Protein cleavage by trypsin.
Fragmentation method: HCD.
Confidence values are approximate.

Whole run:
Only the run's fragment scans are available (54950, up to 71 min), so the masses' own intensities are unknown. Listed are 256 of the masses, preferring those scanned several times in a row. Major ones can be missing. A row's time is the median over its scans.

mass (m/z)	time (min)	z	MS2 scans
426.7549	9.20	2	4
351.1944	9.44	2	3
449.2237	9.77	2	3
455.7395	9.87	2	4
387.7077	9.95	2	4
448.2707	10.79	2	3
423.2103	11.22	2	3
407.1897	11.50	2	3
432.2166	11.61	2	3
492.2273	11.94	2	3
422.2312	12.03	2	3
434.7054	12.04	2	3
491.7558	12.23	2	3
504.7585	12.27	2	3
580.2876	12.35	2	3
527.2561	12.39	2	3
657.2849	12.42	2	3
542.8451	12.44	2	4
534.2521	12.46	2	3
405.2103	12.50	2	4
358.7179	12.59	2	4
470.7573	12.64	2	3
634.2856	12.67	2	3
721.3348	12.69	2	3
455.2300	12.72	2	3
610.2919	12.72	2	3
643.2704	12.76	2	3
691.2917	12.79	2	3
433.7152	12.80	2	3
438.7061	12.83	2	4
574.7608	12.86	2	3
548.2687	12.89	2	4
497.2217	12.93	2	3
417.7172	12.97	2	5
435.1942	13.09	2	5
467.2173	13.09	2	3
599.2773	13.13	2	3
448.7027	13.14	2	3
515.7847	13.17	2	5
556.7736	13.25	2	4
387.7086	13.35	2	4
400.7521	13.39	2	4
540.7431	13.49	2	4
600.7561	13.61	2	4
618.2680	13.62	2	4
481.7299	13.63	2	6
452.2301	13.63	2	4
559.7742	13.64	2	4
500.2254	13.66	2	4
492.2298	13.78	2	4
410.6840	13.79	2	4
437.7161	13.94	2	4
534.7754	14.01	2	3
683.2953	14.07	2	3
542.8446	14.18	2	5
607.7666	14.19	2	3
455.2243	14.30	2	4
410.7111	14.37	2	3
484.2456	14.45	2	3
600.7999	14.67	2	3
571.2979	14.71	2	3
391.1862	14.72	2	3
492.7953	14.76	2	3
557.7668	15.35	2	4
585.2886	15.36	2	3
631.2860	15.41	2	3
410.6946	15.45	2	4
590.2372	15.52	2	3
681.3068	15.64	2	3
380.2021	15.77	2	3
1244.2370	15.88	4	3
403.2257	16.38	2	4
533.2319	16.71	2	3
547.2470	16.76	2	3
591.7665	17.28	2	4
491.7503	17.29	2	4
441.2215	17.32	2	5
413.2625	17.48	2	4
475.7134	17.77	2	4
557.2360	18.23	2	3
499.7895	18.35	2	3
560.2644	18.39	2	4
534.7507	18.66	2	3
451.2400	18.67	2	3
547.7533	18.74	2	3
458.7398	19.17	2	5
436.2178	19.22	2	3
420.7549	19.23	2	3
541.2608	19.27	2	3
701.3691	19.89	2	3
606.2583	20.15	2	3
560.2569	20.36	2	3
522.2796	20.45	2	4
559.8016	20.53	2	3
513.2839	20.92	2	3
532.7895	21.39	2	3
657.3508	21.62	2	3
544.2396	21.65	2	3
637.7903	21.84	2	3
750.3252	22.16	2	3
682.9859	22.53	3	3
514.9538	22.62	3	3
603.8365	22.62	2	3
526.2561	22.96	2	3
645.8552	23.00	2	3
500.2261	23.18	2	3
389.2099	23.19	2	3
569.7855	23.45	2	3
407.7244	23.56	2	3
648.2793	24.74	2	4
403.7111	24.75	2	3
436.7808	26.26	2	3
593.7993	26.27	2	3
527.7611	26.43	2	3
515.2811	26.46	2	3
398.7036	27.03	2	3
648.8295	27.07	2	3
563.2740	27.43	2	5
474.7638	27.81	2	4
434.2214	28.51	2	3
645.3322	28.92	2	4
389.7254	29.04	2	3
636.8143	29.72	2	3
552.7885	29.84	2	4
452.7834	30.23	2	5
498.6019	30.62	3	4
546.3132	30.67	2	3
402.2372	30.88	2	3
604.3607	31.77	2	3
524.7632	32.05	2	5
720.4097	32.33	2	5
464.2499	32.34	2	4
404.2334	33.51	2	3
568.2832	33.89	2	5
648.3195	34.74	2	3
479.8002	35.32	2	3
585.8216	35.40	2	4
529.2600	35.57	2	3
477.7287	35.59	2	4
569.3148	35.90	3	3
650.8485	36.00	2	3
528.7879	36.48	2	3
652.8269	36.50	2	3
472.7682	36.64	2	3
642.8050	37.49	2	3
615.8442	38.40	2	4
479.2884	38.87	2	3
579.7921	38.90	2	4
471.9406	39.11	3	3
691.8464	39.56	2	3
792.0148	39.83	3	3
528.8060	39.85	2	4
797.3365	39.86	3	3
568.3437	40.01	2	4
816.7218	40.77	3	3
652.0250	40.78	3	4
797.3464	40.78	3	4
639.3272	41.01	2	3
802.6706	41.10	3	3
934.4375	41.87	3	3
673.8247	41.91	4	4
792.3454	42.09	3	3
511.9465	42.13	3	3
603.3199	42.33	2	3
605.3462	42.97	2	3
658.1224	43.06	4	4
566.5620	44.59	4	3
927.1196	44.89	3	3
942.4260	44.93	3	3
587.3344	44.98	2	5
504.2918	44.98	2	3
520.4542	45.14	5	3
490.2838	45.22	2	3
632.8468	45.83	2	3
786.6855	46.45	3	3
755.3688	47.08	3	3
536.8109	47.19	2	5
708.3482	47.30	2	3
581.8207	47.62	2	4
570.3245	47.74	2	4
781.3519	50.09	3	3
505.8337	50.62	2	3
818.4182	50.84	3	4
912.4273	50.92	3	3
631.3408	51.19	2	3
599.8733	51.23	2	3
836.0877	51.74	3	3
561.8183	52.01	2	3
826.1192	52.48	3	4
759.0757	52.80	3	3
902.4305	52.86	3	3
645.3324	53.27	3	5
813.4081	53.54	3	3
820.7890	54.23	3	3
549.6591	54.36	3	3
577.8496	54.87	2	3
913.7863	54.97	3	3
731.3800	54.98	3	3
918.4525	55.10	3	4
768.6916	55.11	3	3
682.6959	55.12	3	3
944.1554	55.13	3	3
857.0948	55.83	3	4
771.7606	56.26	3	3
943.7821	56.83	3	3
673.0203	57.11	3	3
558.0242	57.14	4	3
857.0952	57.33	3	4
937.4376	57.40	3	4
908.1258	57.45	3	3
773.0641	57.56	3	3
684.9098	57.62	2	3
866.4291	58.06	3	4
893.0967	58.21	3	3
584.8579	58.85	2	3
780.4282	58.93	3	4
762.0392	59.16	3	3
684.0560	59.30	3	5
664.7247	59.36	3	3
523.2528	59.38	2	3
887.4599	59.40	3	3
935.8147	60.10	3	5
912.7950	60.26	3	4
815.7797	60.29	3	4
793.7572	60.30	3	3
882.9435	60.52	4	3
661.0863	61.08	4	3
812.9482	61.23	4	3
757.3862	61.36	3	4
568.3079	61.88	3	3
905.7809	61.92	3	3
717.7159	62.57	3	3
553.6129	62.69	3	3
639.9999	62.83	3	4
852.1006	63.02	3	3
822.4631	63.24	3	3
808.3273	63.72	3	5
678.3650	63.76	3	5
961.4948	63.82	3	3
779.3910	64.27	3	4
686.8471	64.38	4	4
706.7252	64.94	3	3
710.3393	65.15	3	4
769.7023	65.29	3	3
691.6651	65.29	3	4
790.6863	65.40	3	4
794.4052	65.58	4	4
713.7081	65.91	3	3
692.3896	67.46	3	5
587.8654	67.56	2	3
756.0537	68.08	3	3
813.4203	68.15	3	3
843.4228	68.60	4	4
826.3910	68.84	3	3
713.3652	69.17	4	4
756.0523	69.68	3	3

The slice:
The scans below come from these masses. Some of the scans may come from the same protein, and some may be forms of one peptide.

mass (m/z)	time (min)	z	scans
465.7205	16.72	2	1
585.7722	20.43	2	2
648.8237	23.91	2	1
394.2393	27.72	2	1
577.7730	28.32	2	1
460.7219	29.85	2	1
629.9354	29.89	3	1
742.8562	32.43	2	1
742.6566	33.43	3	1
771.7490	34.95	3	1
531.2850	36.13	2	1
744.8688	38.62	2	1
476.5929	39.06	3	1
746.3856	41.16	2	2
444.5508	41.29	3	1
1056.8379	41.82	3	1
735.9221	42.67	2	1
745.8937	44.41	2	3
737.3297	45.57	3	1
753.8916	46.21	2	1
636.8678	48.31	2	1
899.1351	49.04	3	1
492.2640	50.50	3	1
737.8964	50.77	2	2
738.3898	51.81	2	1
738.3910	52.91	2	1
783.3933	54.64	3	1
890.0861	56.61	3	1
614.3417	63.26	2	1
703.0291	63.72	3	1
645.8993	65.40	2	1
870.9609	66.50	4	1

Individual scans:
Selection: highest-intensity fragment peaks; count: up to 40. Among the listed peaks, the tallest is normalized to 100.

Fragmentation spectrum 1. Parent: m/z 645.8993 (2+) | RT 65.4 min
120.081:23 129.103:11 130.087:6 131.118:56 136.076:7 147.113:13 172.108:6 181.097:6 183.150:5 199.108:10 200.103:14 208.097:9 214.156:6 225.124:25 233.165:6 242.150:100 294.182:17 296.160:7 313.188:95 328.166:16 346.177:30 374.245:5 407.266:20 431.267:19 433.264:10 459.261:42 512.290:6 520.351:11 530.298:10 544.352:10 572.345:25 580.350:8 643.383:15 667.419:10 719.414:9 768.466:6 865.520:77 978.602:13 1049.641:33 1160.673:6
Annotated peaks:
- 147.113: y1+ +K
- 294.182: y2+ +F
- 407.266: y3+ +L
- 520.351: y4+ +I
- 667.419: y5+ +F
- 768.466: y6+ +T
- 865.520: y7+ +P
- 433.264: y7++
- 978.602: y8+ +L
- 1049.641: y9+ +A
- 242.150: b2+ +IQ
- 313.188: b3+ +A
- 129.103: y1-H2O+
- 130.087: y1-NH3+
- 1160.673: y10-NH3+
- 580.350: y10-H2O++
- 225.124: b2-NH3+
- 296.160: b3-NH3+
- 214.156: a2+
- 172.108: internal QA-CO
- 181.097: internal PT-H2O
- 199.108: internal PT
- 200.103: internal QA
- 328.166: internal PTF-H2O
- 346.177: internal PTF
- 374.245: internal FIL
- 459.261: internal LPTF
- 572.345: internal PTFIL
- 719.414: internal PTFILF
- 120.081: F immonium
Putative IDs:
  IQALPTFILFK, probability 90%

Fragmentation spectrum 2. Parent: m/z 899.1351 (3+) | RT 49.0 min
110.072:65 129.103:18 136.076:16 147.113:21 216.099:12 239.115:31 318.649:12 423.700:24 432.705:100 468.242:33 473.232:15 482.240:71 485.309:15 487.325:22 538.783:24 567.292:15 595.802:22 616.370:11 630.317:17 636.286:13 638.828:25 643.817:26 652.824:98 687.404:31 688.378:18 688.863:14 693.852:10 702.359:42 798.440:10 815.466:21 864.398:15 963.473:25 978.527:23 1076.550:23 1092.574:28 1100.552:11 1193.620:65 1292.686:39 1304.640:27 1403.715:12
Annotated peaks:
- 147.113: y1+ +K
- 487.325: y4+ +NLI
- 616.370: y5+ +E
- 687.404: y6+ +A
- 815.466: y7+ +Q
- 978.527: y8+ +Y
- 1092.574: y9+ +N
- 1193.620: y10+ +T
- 1292.686: y11+ +V
- 239.115: b2+ +HT
- 636.286: b5+ +YPH
- 318.649: b5++
- 864.398: b7+ +LD
- 432.705: b7++
- 963.473: b8+ +V
- 482.240: b8++
- 1076.550: b9+ +I
- 538.783: b9++
- 567.292: b10++ +G
- 595.802: b11++ +G
- 1304.640: b12+ +N
- 652.824: b12++
- 1403.715: b13+ +V
- 702.359: b13++
- 129.103: y1-H2O+
- 798.440: y7-NH3+
- 423.700: b7-H2O++
- 473.232: b8-H2O++
- 643.817: b12-H2O++
- 693.852: b13-NH3++
- 216.099: internal TN
- 110.072: H immonium
- 136.076: Y immonium
Putative IDs:
  HTYPHLDVIGGNVVTNYQAENLIK, probability 99%

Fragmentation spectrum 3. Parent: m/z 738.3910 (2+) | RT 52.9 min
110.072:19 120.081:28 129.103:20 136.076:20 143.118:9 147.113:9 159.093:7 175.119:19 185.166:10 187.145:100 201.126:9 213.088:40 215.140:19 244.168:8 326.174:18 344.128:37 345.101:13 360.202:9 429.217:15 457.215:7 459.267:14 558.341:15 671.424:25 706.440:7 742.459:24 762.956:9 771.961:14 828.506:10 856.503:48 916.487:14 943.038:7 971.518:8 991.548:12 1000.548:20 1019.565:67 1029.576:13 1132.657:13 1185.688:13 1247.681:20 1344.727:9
Annotated peaks:
- 175.119: y1+ +R
- 360.202: y3+ +QG
- 459.267: y4+ +V
- 558.341: y5+ +V
- 671.424: y6+ +L
- 742.459: y7+ +A
- 856.503: y8+ +N
- 1019.565: y9+ +Y
- 1132.657: y10+ +I
- 1247.681: y11+ +N(deam)
- 1344.727: y12+ +P
- 344.128: b3+ +MPN(deam)
- 457.215: b4+ +I
- 429.217: a4+
- 213.088: internal PN(deam)
- 326.174: internal PN(deam)I
- 136.076: Y immonium
Putative IDs:
  MPN(deam)IYNALVVQGR, probability 99%

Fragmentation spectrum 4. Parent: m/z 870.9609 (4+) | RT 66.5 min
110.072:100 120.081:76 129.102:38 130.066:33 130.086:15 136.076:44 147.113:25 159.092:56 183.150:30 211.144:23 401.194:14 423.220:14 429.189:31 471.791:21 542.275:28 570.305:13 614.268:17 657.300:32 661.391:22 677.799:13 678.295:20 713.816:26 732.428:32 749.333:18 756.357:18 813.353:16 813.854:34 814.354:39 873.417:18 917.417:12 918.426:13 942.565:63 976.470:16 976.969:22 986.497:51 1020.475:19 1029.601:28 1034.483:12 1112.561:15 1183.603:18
Annotated peaks:
- 147.113: y1+ +K
- 661.391: y7+
- 732.428: y8+ +A
- 942.565: y10+ +PL
- 471.791: y10++
- 1029.601: y11+ +S
- 873.417: b7+
- 986.497: b8+ +L
- 542.275: b9++ +P
- 129.102: y1-H2O+
- 130.086: y1-NH3+
- 183.150: internal LP-CO
- 211.144: internal LP
- 110.072: H immonium
- 136.076: Y immonium
- 159.092: W immonium
Putative IDs:
  HKVESEYLPLYSNYGIGLTTWSPLASGVLTGK, probability 90%
Looks chimeric with: SGFHIDPYHGDQAAELLADFFEK [z=3] - b4+ 429.189, b6+ 657.300, y6+ 756.357, b8+ 917.417

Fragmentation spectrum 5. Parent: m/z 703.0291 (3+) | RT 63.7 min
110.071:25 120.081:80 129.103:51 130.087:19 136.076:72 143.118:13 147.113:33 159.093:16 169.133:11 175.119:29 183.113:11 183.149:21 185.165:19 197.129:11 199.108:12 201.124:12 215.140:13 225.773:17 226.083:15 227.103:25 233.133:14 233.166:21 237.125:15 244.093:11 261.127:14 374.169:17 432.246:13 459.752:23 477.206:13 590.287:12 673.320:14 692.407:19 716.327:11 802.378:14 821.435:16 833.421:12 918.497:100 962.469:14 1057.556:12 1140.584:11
Annotated peaks:
- 147.113: y1+ +K
- 432.246: y4+ +EGV
- 692.407: y6+ +FI
- 821.435: y7+ +E
- 918.497: y8+ +P
- 459.752: y8++
- 261.127: b2+ +M(ox)L
- 477.206: b4+ +SE
- 590.287: b5+ +I
- 833.421: b8+ +GSV
- 962.469: b9+ +E
- 129.103: y1-H2O+
- 130.087: y1-NH3+
- 197.129: b2-CH4SO+
- 716.327: b7-H2O+
- 233.133: a2+
- 183.113: internal LS-H2O
- 199.108: internal PE-CO
- 201.124: internal LS
- 226.083: internal EN-H2O
- 227.103: internal PE
- 244.093: internal EN
- 374.169: internal PEF
- 673.320: internal PEFIEG
- 120.081: F immonium
Putative IDs:
  M(ox)LSEIGSVENIPEFIEGVK, probability 65%
  M(ox)LSEIGSVENIPEFLEGVK, probability 35%

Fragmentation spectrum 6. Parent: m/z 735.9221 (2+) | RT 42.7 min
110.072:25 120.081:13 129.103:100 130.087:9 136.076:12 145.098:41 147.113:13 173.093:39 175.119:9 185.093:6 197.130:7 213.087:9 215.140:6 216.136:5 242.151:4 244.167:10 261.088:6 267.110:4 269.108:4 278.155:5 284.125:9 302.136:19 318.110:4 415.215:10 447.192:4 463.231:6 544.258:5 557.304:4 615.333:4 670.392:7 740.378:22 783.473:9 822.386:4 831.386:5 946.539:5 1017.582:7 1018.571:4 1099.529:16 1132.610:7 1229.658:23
Annotated peaks:
- 175.119: y1+ +R
- 557.304: y5+
- 670.392: y6+ +I
- 783.473: y7+ +I
- 946.539: y8+ +Y
- 1017.582: y9+ +A
- 1132.610: y10+ +D
- 1229.658: y11+ +P
- 615.333: y11++
- 136.076: Y immonium
Putative IDs:
  KIPDAYIIEVGPR, probability 99%

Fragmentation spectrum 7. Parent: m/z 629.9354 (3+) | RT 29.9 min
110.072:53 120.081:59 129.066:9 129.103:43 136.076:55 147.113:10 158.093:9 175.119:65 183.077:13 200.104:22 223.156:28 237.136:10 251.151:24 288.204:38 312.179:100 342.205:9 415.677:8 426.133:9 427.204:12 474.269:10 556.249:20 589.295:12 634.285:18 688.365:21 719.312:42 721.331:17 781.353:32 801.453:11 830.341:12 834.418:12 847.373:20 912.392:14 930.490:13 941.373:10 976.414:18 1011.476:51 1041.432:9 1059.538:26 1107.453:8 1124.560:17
Annotated peaks:
- 175.119: y1+ +R
- 312.179: y2+ +H
- 427.204: y3+ +D
- 556.249: y4+ +E
- 719.312: y5+ +Y
- 847.373: y6+ +Q
- 976.414: y7+ +E
- 1107.453: y8+ +M
- 634.285: b5+
- 781.353: b6+ +F
- 912.392: b7+ +M
- 1041.432: b8+ +E
- 158.093: y1-NH3+
- 830.341: y6-NH3+
- 415.677: y6-NH3++
- 110.072: H immonium
- 120.081: F immonium
- 136.076: Y immonium
Putative IDs:
  KFNDEFMEQYEDHR, probability 99%
Looks chimeric with: AQEEIVDVAER [z=2] - b2+ 200.104, y4+ 474.269, y5+ 589.295, y6+ 688.365, y7+ 801.453, y8+ 930.490, y9+ 1059.538

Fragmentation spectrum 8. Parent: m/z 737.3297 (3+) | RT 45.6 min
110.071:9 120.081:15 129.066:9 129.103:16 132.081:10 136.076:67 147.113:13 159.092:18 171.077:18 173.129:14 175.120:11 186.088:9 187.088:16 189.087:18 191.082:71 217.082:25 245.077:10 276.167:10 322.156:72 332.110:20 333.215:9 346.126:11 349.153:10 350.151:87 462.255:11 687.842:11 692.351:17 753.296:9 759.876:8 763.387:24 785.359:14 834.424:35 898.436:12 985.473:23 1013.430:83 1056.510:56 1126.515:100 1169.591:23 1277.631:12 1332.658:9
Annotated peaks:
- 175.120: y1+ +R
- 276.167: y2+ +T
- 785.359: y6+
- 898.436: y7+ +L
- 985.473: y8+ +S
- 1056.510: y9+ +A
- 1169.591: y10+ +I
- 1332.658: y11+ +Y
- 217.082: b2+ +TD
- 332.110: b3+ +D
- 189.087: a2+
- 346.126: internal DET
- 349.153: internal ANY
- 110.071: H immonium
- 136.076: Y immonium
Putative IDs:
  TDDETMANYIASLNHEETR, probability 99%

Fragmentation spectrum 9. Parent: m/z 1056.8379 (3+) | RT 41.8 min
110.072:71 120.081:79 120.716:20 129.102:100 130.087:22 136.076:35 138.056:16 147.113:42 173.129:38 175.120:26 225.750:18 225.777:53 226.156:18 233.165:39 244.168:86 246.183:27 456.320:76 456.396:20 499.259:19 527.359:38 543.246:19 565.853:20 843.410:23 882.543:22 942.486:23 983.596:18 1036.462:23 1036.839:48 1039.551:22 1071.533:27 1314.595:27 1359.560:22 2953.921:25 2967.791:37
Annotated peaks:
- 147.113: y1+ +K
- 246.183: y2+ +V
- 456.320: y4+ +PI
- 527.359: y5+ +A
- 882.543: y9+
- 983.596: y10+ +T
- 843.410: b7+
- 942.486: b8+ +V
- 1071.533: b9+ +E
- 1314.595: b11+ +EN
- 129.102: y1-H2O+
- 130.087: y1-NH3+
Putative IDs:
  KEVEEEVVEENPSAAADDEDTGAQVAPIVK, probability 90%

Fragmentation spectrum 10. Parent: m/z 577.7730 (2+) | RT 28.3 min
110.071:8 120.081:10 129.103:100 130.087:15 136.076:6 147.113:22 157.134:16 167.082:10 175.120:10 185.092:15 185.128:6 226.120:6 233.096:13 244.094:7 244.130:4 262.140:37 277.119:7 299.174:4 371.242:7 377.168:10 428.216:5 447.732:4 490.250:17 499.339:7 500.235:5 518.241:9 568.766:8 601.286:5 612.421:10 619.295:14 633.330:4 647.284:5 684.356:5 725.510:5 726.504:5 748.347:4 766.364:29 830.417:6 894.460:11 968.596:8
Annotated peaks:
- 147.113: y1+ +K
- 262.140: y2+ +D
- 377.168: y3+ +D
- 490.250: y4+ +L
- 619.295: y5+ +E
- 766.364: y6+ +F
- 894.460: y7+ +K
- 447.732: y7++
- 129.103: y1-H2O+
- 130.087: y1-NH3+
- 244.130: y2-H2O+
- 601.286: y5-H2O+
- 748.347: y6-H2O+
- 518.241: b4-H2O+
- 647.284: b5-H2O+
- 233.096: a2+
- 568.766: parent-H2O++
- 277.119: internal FE
- 120.081: F immonium
Putative IDs:
  EMKFELDDK, probability 99%
Looks chimeric with: AINEILKPVR [z=2] - y1+ 175.120, b2+ 185.128, b3+ 299.174, y3+ 371.242, b4+ 428.216, y4+ 499.339, y5+ 612.421, y8+ 968.596

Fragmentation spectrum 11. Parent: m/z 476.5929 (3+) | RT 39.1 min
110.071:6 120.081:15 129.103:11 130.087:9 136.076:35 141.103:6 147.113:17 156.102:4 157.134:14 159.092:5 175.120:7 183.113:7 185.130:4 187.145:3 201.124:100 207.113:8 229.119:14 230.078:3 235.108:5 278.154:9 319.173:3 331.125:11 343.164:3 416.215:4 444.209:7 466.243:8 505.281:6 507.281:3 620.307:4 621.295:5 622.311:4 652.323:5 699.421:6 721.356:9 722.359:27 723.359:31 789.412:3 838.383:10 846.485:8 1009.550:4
Annotated peaks:
- 147.113: y1+ +K
- 699.421: y6+
- 846.485: y7+ +F
- 1009.550: y8+ +Y
- 505.281: y8++
- 185.130: b2+ +AL
- 129.103: y1-H2O+
- 130.087: y1-NH3+
- 157.134: a2+
- 120.081: F immonium
- 136.076: Y immonium
Putative IDs:
  ALYAYFADRPLK, probability 90%

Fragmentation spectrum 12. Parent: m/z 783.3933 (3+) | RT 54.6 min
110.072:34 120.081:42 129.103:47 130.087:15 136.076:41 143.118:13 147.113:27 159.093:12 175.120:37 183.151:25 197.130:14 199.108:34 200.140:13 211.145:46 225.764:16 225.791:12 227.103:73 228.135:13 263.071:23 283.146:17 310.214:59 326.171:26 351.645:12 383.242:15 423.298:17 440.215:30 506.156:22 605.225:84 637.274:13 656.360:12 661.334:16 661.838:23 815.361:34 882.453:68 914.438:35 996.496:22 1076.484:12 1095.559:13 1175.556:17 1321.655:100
Annotated peaks:
- 147.113: y1+ +K
- 383.242: y3+ +HV
- 656.360: y6+ +AMA
- 882.453: y8+ +PE
- 996.496: y9+ +N
- 1095.559: y10+ +V
- 1321.655: y12+ +PE
- 661.334: y12++
- 263.071: b2+ +M(ox)D
- 506.156: b4+ +EN
- 605.225: b5+ +V
- 815.361: b7+ +PL
- 914.438: b8+ +V
- 129.103: y1-H2O+
- 130.087: y1-NH3+
- 183.151: internal PL-CO
- 197.130: internal VP
- 199.108: internal PE-CO
- 211.145: internal PL
- 227.103: internal PE
- 310.214: internal VPL
- 326.171: internal PEV
- 423.298: internal PLVI
- 440.215: internal ENVP
- 637.274: internal PEAMAH
- 110.072: H immonium
- 661.838: y12++ isotope
Putative IDs:
  M(ox)DENVPLVIPEVNPEAMAHVK, probability 99%

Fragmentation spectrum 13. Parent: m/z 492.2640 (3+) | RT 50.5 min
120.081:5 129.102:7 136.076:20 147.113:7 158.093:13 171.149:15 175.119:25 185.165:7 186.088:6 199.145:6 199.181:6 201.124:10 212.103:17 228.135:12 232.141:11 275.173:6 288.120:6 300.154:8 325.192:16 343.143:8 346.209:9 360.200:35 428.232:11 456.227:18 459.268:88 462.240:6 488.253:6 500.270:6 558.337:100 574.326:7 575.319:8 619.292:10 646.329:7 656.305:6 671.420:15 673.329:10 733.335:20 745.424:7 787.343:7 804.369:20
Against scan 3, this peptide measures about 1.00 Da lighter. The peaks in common include scan 3's y1+, y3+, y4+, y5+ and y6+. Shifted by that mass: that scan's b4+ to 456.227.
Annotated peaks:
- 175.119: y1+ +R
- 232.141: y2+ +G
- 360.200: y3+ +Q
- 459.268: y4+ +V
- 558.337: y5+ +V
- 671.420: y6+ +L
- 343.143: b3+ +MPN
- 456.227: b4+ +I
- 619.292: b5+ +Y
- 733.335: b6+ +N
- 804.369: b7+ +A
- 158.093: y1-NH3+
- 787.343: b7-NH3+
- 428.232: a4+
- 171.149: internal VV-CO
- 186.088: internal NA
- 199.145: internal VV
- 212.103: internal PN
- 228.135: internal NI
- 488.253: internal PNIY
- 673.329: internal PNIYNA
- 136.076: Y immonium
Putative IDs:
  MPNIYNALVVQGR, probability 99%

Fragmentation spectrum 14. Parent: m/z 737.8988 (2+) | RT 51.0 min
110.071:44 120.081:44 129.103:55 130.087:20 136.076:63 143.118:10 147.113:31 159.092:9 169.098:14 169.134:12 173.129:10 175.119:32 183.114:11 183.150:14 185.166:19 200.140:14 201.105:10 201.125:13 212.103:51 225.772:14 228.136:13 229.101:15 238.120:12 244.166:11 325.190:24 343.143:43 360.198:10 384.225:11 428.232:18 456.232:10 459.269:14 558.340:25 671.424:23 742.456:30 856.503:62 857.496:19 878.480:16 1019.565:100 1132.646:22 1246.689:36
The same neutral mass as scan 13, in a different charge state. The peaks in common include scan 13's b3+, b4+, y1+, y3+, y4+, y5+ and y6+.
Annotated peaks:
- 175.119: y1+ +R
- 360.198: y3+ +QG
- 459.269: y4+ +V
- 558.340: y5+ +V
- 671.424: y6+ +L
- 742.456: y7+ +A
- 856.503: y8+ +N
- 1019.565: y9+ +Y
- 1132.646: y10+ +I
- 1246.689: y11+ +N
- 229.101: b2+ +MP
- 343.143: b3+ +N
- 456.232: b4+ +I
- 201.105: a2+
- 428.232: a4+
- 200.140: internal NI-CO
- 212.103: internal PN
- 228.136: internal NI
- 325.190: internal PNI
- 384.225: internal VVQG
- 136.076: Y immonium
Putative IDs:
  MPNIYNALVVQGR, probability 99%

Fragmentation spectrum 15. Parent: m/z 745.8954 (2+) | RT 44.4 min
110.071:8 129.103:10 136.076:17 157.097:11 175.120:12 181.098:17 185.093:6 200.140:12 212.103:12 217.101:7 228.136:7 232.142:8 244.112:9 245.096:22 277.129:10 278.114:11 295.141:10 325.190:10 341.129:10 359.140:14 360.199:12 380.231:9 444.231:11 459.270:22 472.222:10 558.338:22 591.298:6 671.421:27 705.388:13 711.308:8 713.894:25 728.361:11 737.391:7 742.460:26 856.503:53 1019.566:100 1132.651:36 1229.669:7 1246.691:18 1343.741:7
Relative to scan 14, this peptide measures about 15.99 Da heavier. Shared peaks include that scan's y4+, y5+, y6+, y7+, y8+, y9+, y10+ and y11+. Shifted by that mass: scan 14's b2+ to 245.096, b3+ to 359.140, b4+ to 472.222.
Annotated peaks:
- 175.120: y1+ +R
- 232.142: y2+ +G
- 360.199: y3+ +Q
- 459.270: y4+ +V
- 558.338: y5+ +V
- 671.421: y6+ +L
- 742.460: y7+ +A
- 856.503: y8+ +N
- 1019.566: y9+ +Y
- 1132.651: y10+ +I
- 1246.691: y11+ +N
- 1343.741: y12+ +P
- 245.096: b2+ +M(ox)P
- 359.140: b3+ +N
- 472.222: b4+ +I
- 1229.669: y11-NH3+
- 181.098: b2-CH4SO+
- 295.141: b3-CH4SO+
- 341.129: b3-H2O+
- 217.101: a2+
- 444.231: a4+
- 713.894: parent-CH4SO++
- 737.391: parent-NH3++
- 200.140: internal NI-CO
- 212.103: internal PN
- 228.136: internal NI
- 278.114: internal YN
- 325.190: internal PNI
- 136.076: Y immonium
Putative IDs:
  M(ox)PNIYNALVVQGR, probability 99%

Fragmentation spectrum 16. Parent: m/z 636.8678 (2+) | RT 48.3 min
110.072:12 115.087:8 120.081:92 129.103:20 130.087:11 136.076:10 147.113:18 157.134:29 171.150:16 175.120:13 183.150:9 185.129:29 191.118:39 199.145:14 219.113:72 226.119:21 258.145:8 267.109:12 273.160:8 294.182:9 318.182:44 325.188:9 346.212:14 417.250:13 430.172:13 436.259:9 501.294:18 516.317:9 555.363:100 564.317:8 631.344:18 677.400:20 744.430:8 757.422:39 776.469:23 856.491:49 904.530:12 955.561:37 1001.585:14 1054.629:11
Annotated peaks:
- 147.113: y1+ +K
- 294.182: y2+ +F
- 436.259: y4+ +AA
- 564.317: y5+ +Q
- 677.400: y6+ +L
- 776.469: y7+ +V
- 904.530: y8+ +Q
- 1001.585: y9+ +P
- 501.294: y9++
- 185.129: b2+ +AL
- 129.103: y1-H2O+
- 130.087: y1-NH3+
- 157.134: a2+
- 325.188: internal PQV
- 120.081: F immonium
Putative IDs:
  ALSPQVLQAAFK, probability 99%
Looks chimeric with: AFVVVSDPIVAR [z=2] - y1+ 175.120, b2+ 219.113, b3+ 318.182, b4+ 417.250, b5+ 516.317, y5+ 555.363, y7+ 757.422, y8+ 856.491, y9+ 955.561, y10+ 1054.629

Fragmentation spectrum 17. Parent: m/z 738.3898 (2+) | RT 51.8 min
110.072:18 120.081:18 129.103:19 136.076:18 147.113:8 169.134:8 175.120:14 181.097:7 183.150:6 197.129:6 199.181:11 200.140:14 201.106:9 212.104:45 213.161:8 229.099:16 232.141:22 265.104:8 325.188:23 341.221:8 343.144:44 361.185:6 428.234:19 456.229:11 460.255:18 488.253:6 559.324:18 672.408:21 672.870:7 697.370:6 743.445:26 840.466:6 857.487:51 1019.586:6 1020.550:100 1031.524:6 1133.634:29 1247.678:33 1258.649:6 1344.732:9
The same precursor as scan 3. A modification may sit on another residue here, which would move the fragments between the two sites. Recurring here: that scan's y1+, y11+ and y12+.
Annotated peaks:
- 175.120: y1+ +R
- 232.141: y2+ +G
- 361.185: y3+ +Q(deam)
- 460.255: y4+ +V
- 559.324: y5+ +V
- 672.408: y6+ +L
- 743.445: y7+ +A
- 857.487: y8+ +N
- 1020.550: y9+ +Y
- 1133.634: y10+ +I
- 1247.678: y11+ +N
- 1344.732: y12+ +P
- 672.870: y12++
- 229.099: b2+ +MP
- 343.144: b3+ +N
- 456.229: b4+ +I
- 840.466: y8-NH3+
- 201.106: a2+
- 428.234: a4+
- 212.104: internal PN
- 213.161: internal LV
- 325.188: internal PNI
- 488.253: internal PNIY
- 136.076: Y immonium
Putative IDs:
  MPNIYNALVVQ(deam)GR, probability 99%

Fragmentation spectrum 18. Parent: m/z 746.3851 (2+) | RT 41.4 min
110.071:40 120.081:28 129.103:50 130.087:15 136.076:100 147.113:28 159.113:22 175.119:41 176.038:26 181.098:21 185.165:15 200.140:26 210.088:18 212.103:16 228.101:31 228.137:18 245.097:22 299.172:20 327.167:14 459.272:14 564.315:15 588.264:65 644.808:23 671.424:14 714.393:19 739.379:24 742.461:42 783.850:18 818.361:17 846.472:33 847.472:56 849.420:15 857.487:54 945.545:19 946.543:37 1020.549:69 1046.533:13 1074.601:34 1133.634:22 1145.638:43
Against scan 15, the neutral mass is about 0.98 Da heavier. Shared peaks include scan 15's b2+, y1+, y4+, y6+ and y7+. Moved by the same mass: scan 15's y8+ to 857.487, y9+ to 1020.549, y10+ to 1133.634.
Annotated peaks:
- 175.119: y1+ +R
- 459.272: y4+ +VQG
- 671.424: y6+ +LV
- 742.461: y7+ +A
- 857.487: y8+ +N(deam)
- 1020.549: y9+ +Y
- 1133.634: y10+ +I
- 245.097: b2+ +M(ox)P
- 181.098: b2-CH4SO+
- 714.393: parent-CH4SO++
- 136.076: Y immonium
Putative IDs:
  M(ox)PNIYN(deam)ALVVQGR, probability 90%
  MP(ox)NIYN(deam)ALVVQGR, probability 5%

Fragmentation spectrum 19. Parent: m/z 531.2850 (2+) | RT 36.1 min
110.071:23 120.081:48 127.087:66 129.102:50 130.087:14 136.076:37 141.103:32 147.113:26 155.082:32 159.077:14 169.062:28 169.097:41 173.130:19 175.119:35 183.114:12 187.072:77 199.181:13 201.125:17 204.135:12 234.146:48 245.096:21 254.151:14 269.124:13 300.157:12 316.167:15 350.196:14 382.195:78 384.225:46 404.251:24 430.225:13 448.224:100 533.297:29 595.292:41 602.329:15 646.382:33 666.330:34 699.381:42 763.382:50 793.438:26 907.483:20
Annotated peaks:
- 147.113: y1+ +K
- 234.146: y2+ +S
- 404.251: y4+ +GI
- 533.297: y5+ +E
- 646.382: y6+ +I
- 793.438: y7+ +F
- 907.483: y8+ +N
- 155.082: b2+ +GP
- 269.124: b3+ +N
- 129.102: y1-H2O+
- 130.087: y1-NH3+
- 127.087: a2+
- 120.081: F immonium
Putative IDs:
  GPNFIEGISK, probability 99%
Looks chimeric with: EGLPAFPM(ox)GK [z=2] - b2+ 187.072, y2+ 204.135, b3+ 300.157, y4+ 448.224, y5+ 595.292, y6+ 666.330, y7+ 763.382

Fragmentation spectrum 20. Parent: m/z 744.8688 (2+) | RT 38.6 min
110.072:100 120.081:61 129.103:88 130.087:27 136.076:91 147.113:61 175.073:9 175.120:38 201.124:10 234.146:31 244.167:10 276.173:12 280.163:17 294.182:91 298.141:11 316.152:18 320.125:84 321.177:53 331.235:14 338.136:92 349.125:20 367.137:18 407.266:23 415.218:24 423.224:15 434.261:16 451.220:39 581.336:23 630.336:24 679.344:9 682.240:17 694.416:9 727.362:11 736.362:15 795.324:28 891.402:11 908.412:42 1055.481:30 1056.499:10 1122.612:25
Annotated peaks:
- 147.113: y1+ +K
- 234.146: y2+ +S
- 321.177: y3+ +S
- 434.261: y4+ +I
- 581.336: y5+ +F
- 694.416: y6+ +L
- 1122.612: y10+
- 630.336: y11++ +H
- 367.137: b3+ +NDH
- 682.240: b6+ +GEE
- 795.324: b7+ +L
- 908.412: b8+ +L
- 1055.481: b9+ +F
- 129.103: y1-H2O+
- 130.087: y1-NH3+
- 679.344: y12-NH3++
- 349.125: b3-H2O+
- 736.362: parent-NH3++
- 175.073: internal SS
- 201.124: internal IS
- 110.072: H immonium
- 120.081: F immonium
Putative IDs:
  NDHGEELLFISSK, probability 99%

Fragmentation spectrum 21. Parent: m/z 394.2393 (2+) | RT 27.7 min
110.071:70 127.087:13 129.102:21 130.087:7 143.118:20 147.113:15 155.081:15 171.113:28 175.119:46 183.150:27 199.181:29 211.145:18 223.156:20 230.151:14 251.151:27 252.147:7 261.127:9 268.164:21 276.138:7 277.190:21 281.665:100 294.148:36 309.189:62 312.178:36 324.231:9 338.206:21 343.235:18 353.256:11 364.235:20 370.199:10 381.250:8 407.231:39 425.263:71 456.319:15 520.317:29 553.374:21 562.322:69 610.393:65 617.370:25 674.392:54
Annotated peaks:
- 147.113: y1+ +K
- 294.148: y2+ +M(ox)
- 407.231: y3+ +L
- 520.317: y4+ +L
- 617.370: y5+ +P
- 309.189: y5++
- 674.392: y6+ +G
- 171.113: b2+ +IG
- 268.164: b3+ +P
- 381.250: b4+ +L
- 129.102: y1-H2O+
- 130.087: y1-NH3+
- 230.151: y2-CH4SO+
- 276.138: y2-H2O+
- 343.235: y3-CH4SO+
- 456.319: y4-CH4SO+
- 252.147: y4-NH3++
- 553.374: y5-CH4SO+
- 277.190: y5-CH4SO++
- 610.393: y6-CH4SO+
- 143.118: a2+
- 353.256: a4+
- 324.231: internal PLL
Putative IDs:
  IGPLLM(ox)K, probability 50%
  IGPIIM(ox)K, probability 50%

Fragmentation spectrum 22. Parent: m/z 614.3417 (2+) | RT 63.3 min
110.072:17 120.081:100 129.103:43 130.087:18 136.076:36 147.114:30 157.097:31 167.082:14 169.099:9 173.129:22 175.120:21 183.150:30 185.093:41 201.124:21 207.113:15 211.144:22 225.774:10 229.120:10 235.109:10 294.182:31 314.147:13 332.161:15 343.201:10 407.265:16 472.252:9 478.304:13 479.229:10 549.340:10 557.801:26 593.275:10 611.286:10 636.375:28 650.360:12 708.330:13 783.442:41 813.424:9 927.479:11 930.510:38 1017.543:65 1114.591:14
Annotated peaks:
- 147.114: y1+ +K
- 294.182: y2+ +F
- 407.265: y3+ +L
- 478.304: y4+ +A
- 549.340: y5+ +A
- 636.375: y6+ +S
- 783.442: y7+ +F
- 930.510: y8+ +F
- 1017.543: y9+ +S
- 1114.591: y10+ +P
- 557.801: y10++
- 211.144: b2+ +LP
- 129.103: y1-H2O+
- 130.087: y1-NH3+
- 183.150: a2+
- 157.097: internal PS-CO
- 167.082: internal PS-H2O
- 185.093: internal PS
- 207.113: internal SF-CO
- 235.109: internal SF
- 332.161: internal PSF
- 343.201: internal SAAL
- 479.229: internal PSFF
- 120.081: F immonium
Putative IDs:
  LPSFFSAALFK, probability 99%

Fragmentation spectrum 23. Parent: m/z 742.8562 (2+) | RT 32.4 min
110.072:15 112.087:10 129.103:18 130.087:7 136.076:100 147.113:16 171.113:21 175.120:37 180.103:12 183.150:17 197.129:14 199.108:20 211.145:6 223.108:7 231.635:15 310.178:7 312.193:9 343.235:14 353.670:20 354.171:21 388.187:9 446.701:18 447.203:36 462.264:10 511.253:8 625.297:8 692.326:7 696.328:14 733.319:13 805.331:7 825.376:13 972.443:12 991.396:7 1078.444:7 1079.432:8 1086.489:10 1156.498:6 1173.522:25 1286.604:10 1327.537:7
Annotated peaks:
- 147.113: y1+ +K
- 310.178: y2+ +Y
- 511.253: y4+ +SN
- 625.297: y5+ +N
- 696.328: y6+ +A
- 825.376: y7+ +E
- 972.443: y8+ +F
- 1086.489: y9+ +N
- 1173.522: y10+ +S
- 1286.604: y11+ +L
- 692.326: y12++ +P
- 199.108: b2+ +TP
- 312.193: b3+ +L
- 129.103: y1-H2O+
- 130.087: y1-NH3+
- 1156.498: y10-NH3+
- 171.113: a2+
- 183.150: internal PL-CO
- 211.145: internal PL
- 136.076: Y immonium
Putative IDs:
  TPLSNFEANSNYK, probability 99%

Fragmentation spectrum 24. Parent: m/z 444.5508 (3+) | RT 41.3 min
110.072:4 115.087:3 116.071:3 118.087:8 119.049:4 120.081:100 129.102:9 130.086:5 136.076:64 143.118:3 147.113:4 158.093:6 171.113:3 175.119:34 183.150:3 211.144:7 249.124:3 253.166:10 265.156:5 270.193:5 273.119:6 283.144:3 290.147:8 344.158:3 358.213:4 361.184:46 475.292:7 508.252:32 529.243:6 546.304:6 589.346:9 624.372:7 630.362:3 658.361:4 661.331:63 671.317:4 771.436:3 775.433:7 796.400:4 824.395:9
Annotated peaks:
- 175.119: y1+ +R
- 290.147: y2+ +D
- 361.184: y3+ +A
- 508.252: y4+ +F
- 671.317: y5+ +Y
- 270.193: b2+ +LR
- 546.304: b4+ +FE
- 661.331: b5+ +D
- 824.395: b6+ +Y
- 158.093: y1-NH3+
- 273.119: y2-NH3+
- 344.158: y3-NH3+
- 253.166: b2-NH3+
- 796.400: a6+
- 120.081: F immonium
- 136.076: Y immonium
Putative IDs:
  LRFEDYFADR, probability 99%

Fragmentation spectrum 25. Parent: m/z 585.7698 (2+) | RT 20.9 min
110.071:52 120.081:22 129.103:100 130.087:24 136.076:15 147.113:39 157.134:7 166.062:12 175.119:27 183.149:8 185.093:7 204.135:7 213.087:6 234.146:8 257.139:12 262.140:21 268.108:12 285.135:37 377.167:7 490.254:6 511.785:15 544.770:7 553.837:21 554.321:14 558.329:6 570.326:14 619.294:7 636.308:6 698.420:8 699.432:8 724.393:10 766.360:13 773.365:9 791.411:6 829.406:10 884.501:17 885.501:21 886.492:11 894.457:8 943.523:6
Compared with scan 10, this peptide measures about 15.99 Da heavier. Shared peaks include that scan's y1+, y2+, y3+, y4+, y5+, y6+ and y7+.
Annotated peaks:
- 147.113: y1+ +K
- 262.140: y2+ +D
- 377.167: y3+ +D
- 490.254: y4+ +L
- 619.294: y5+ +E
- 766.360: y6+ +F
- 894.457: y7+ +K
- 129.103: y1-H2O+
- 130.087: y1-NH3+
- 213.087: b2-CH4SO+
- 120.081: F immonium
Putative IDs:
  EM(ox)KFELDDK, probability 99%

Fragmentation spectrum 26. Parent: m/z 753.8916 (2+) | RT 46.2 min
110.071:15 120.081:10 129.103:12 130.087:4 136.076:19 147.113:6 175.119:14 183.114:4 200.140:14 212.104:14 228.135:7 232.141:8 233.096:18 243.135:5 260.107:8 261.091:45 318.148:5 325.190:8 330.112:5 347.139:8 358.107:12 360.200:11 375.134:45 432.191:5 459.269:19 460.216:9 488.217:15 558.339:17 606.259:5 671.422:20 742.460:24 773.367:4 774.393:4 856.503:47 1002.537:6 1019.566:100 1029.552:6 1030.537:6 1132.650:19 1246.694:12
Against scan 15, this peptide measures about 15.99 Da heavier. The peaks in common include scan 15's y4+, y5+, y6+, y7+, y8+, y9+, y10+ and y11+. Shifted by that mass: that scan's b2+ to 261.091, b3+ to 375.134, b4+ to 488.217.
Annotated peaks:
- 175.119: y1+ +R
- 232.141: y2+ +G
- 360.200: y3+ +Q
- 459.269: y4+ +V
- 558.339: y5+ +V
- 671.422: y6+ +L
- 742.460: y7+ +A
- 856.503: y8+ +N
- 1019.566: y9+ +Y
- 1132.650: y10+ +I
- 1246.694: y11+ +N
- 261.091: b2+ +M(ox)P(ox)
- 375.134: b3+ +N
- 488.217: b4+ +I
- 1002.537: y9-NH3+
- 358.107: b3-NH3+
- 233.096: a2+
- 347.139: a3+
- 200.140: internal NI-CO
- 228.135: internal NI
- 136.076: Y immonium
Putative IDs:
  M(ox)P(ox)NIYNALVVQGR, probability 90%

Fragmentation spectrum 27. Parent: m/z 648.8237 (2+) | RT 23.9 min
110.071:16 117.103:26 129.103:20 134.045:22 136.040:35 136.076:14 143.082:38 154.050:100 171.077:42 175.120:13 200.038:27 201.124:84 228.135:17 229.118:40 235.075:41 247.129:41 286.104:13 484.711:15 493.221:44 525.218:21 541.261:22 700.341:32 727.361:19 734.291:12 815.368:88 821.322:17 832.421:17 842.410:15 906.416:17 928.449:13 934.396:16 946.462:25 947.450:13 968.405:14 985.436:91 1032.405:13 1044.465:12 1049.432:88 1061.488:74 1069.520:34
Annotated peaks:
- 541.261: y5+
- 727.361: y7+ +SV
- 1069.520: y11+
- 228.135: b2+ +VQ
- 129.103: y1-H2O+
- 136.076: Y immonium
Putative IDs:
  VQGADVSVYGSSK, probability 90%

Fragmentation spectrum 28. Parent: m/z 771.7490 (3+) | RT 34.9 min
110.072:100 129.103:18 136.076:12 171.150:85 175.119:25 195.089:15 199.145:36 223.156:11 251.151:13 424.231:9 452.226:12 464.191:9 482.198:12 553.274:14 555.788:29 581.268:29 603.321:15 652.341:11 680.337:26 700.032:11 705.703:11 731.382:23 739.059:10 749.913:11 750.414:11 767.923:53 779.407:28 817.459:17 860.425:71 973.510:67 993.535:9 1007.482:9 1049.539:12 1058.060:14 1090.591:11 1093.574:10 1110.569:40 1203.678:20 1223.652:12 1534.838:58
Annotated peaks:
- 175.119: y1+ +R
- 603.321: y5+
- 731.382: y6+ +Q
- 860.425: y7+ +E
- 973.510: y8+ +L
- 1110.569: y9+ +H
- 555.788: y9++
- 1223.652: y10+ +L
- 1534.838: y13+ +PTL
- 767.923: y13++
- 817.459: y14++ +V
- 993.535: y18++
- 1058.060: y19++ +E
- 705.703: y19+++
- 199.145: b2+ +VV
- 680.337: b7+
- 779.407: b8+ +V
- 1090.591: b11+ +PTL
- 1203.678: b12+ +L
- 1049.539: y19-NH3++
- 171.150: a2+
- 652.341: a7+
- 195.089: internal GH
- 223.156: internal LH-CO
- 251.151: internal LH
- 110.072: H immonium
Putative IDs:
  VVEGTGHVPTLLHLEQSNQVR, probability 99%

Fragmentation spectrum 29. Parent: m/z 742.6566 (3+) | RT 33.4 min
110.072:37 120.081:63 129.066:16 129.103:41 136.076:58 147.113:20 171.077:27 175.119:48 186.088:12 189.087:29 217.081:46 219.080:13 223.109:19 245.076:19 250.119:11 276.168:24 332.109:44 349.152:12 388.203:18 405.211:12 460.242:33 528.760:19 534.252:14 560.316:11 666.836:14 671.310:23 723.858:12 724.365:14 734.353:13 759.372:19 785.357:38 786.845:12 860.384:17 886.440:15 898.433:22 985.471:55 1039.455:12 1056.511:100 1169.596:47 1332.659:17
Relative to scan 8, this peptide measures about 15.98 Da heavier. Recurring here: that scan's y1+, y2+, y6+, y7+, y8+, y9+, y10+ and y11+.
Annotated peaks:
- 175.119: y1+ +R
- 276.168: y2+ +T
- 405.211: y3+ +E
- 534.252: y4+ +E
- 671.310: y5+ +H
- 785.357: y6+ +N
- 898.433: y7+ +L
- 985.471: y8+ +S
- 1056.511: y9+ +A
- 528.760: y9++
- 1169.596: y10+ +I
- 1332.659: y11+ +Y
- 666.836: y11++
- 723.858: y12++ +N
- 759.372: y13++ +A
- 217.081: b2+ +TD
- 332.109: b3+ +D
- 189.087: a2+
- 186.088: internal AN
- 219.080: internal M(ox)A
- 245.076: internal DE
- 349.152: internal ANY
- 110.072: H immonium
- 136.076: Y immonium
- 724.365: y12++ isotope
Putative IDs:
  TDDETM(ox)ANYIASLNHEETR, probability 99%

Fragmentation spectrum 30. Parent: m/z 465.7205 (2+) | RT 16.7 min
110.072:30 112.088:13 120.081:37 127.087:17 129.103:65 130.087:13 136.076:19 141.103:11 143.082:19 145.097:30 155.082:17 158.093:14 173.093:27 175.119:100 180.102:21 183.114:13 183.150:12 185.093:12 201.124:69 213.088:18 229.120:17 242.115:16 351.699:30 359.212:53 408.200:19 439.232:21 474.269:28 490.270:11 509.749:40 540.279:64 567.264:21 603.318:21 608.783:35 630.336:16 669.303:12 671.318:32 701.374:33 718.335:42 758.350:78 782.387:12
Annotated peaks:
- 175.119: y1+ +R
- 439.232: y3+ +TY
- 540.279: y4+ +T
- 671.318: y5+ +M
- 758.350: y6+ +S
- 173.093: b2+ +AT
- 158.093: y1-NH3+
- 155.082: b2-H2O+
- 242.115: b3-H2O+
- 145.097: a2+
- 112.088: R-NH3 immonium
- 136.076: Y immonium
Putative IDs:
  ATSMTTYR, probability 99%

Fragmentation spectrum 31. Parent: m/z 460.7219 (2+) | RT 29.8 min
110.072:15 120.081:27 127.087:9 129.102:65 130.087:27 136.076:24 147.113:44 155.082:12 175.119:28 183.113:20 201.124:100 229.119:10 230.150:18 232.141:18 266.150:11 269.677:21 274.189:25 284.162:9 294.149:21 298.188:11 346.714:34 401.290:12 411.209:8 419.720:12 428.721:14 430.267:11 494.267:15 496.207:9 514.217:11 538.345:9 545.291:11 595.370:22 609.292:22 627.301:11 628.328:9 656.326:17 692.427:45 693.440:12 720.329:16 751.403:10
Annotated peaks:
- 147.113: y1+ +K
- 294.149: y2+ +M(ox)
- 494.267: y4+ +SI
- 514.217: b5+
- 627.301: b6+ +I
- 129.102: y1-H2O+
- 130.087: y1-NH3+
- 230.150: y2-CH4SO+
- 430.267: y4-CH4SO+
- 496.207: b5-H2O+
- 609.292: b6-H2O+
Putative IDs:
  (pyro)-QDISSIM(ox)K, probability 99%

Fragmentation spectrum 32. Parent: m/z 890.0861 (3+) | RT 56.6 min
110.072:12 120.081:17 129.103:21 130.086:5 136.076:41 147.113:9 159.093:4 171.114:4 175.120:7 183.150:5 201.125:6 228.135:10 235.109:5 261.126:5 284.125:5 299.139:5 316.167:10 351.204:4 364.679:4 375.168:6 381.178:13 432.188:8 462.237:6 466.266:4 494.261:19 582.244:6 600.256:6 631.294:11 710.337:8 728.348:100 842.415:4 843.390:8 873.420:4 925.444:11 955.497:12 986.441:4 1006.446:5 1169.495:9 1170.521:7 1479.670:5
Annotated peaks:
- 147.113: y1+ +K
- 631.294: y5+
- 728.348: y6+ +P
- 364.679: y6++
- 843.390: y7+ +D
- 1006.446: y8+ +Y
- 1169.495: y9+ +Y
- 235.109: b2+ +FS
- 462.237: b4+ +VQ
- 842.415: b8+
- 955.497: b9+ +I
- 129.103: y1-H2O+
- 130.086: y1-NH3+
- 710.337: y6-H2O+
- 316.167: b3-H2O+
- 171.114: internal GI
- 228.135: internal VQ
- 261.126: internal PY
- 284.125: internal PGE
- 375.168: internal PYN
- 381.178: internal PPGE
- 432.188: internal PYNG
- 494.261: internal PPGEI
- 582.244: internal PPEEE
- 120.081: F immonium
- 136.076: Y immonium
Putative IDs:
  FSVQPPGEIPYNGIYYDPPEEEK, probability 90%

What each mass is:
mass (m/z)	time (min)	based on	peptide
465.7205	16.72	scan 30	ATSMTTYR
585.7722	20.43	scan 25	EM(ox)KFELDDK
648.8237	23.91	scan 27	VQGADVSVYGSSK
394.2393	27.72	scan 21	IGPLLM(ox)K (I or L uncertain)
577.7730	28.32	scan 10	EMKFELDDK
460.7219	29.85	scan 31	(pyro)-QDISSIM(ox)K
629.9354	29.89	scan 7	KFNDEFMEQYEDHR
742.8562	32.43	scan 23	TPLSNFEANSNYK
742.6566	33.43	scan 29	TDDETM(ox)ANYIASLNHEETR
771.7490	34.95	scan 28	VVEGTGHVPTLLHLEQSNQVR
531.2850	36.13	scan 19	GPNFIEGISK
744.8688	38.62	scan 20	NDHGEELLFISSK
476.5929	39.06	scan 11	ALYAYFADRPLK
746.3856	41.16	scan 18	M(ox)PNIYN(deam)ALVVQGR (site uncertain)
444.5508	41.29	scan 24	LRFEDYFADR
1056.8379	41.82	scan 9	KEVEEEVVEENPSAAADDEDTGAQVAPIVK
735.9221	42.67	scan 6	KIPDAYIIEVGPR
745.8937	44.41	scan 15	M(ox)PNIYNALVVQGR
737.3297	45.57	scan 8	TDDETMANYIASLNHEETR
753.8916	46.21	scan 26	M(ox)P(ox)NIYNALVVQGR
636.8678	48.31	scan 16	ALSPQVLQAAFK
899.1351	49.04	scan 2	HTYPHLDVIGGNVVTNYQAENLIK
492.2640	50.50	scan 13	MPNIYNALVVQGR
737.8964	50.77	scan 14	MPNIYNALVVQGR
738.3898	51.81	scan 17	MPNIYNALVVQ(deam)GR
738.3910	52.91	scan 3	MPN(deam)IYNALVVQGR
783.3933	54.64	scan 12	M(ox)DENVPLVIPEVNPEAMAHVK
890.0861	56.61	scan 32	FSVQPPGEIPYNGIYYDPPEEEK
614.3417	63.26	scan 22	LPSFFSAALFK
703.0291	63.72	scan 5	M(ox)LSEIGSVENIPEFIEGVK (I or L uncertain)
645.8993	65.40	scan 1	IQALPTFILFK
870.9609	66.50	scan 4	HKVESEYLPLYSNYGIGLTTWSPLASGVLTGK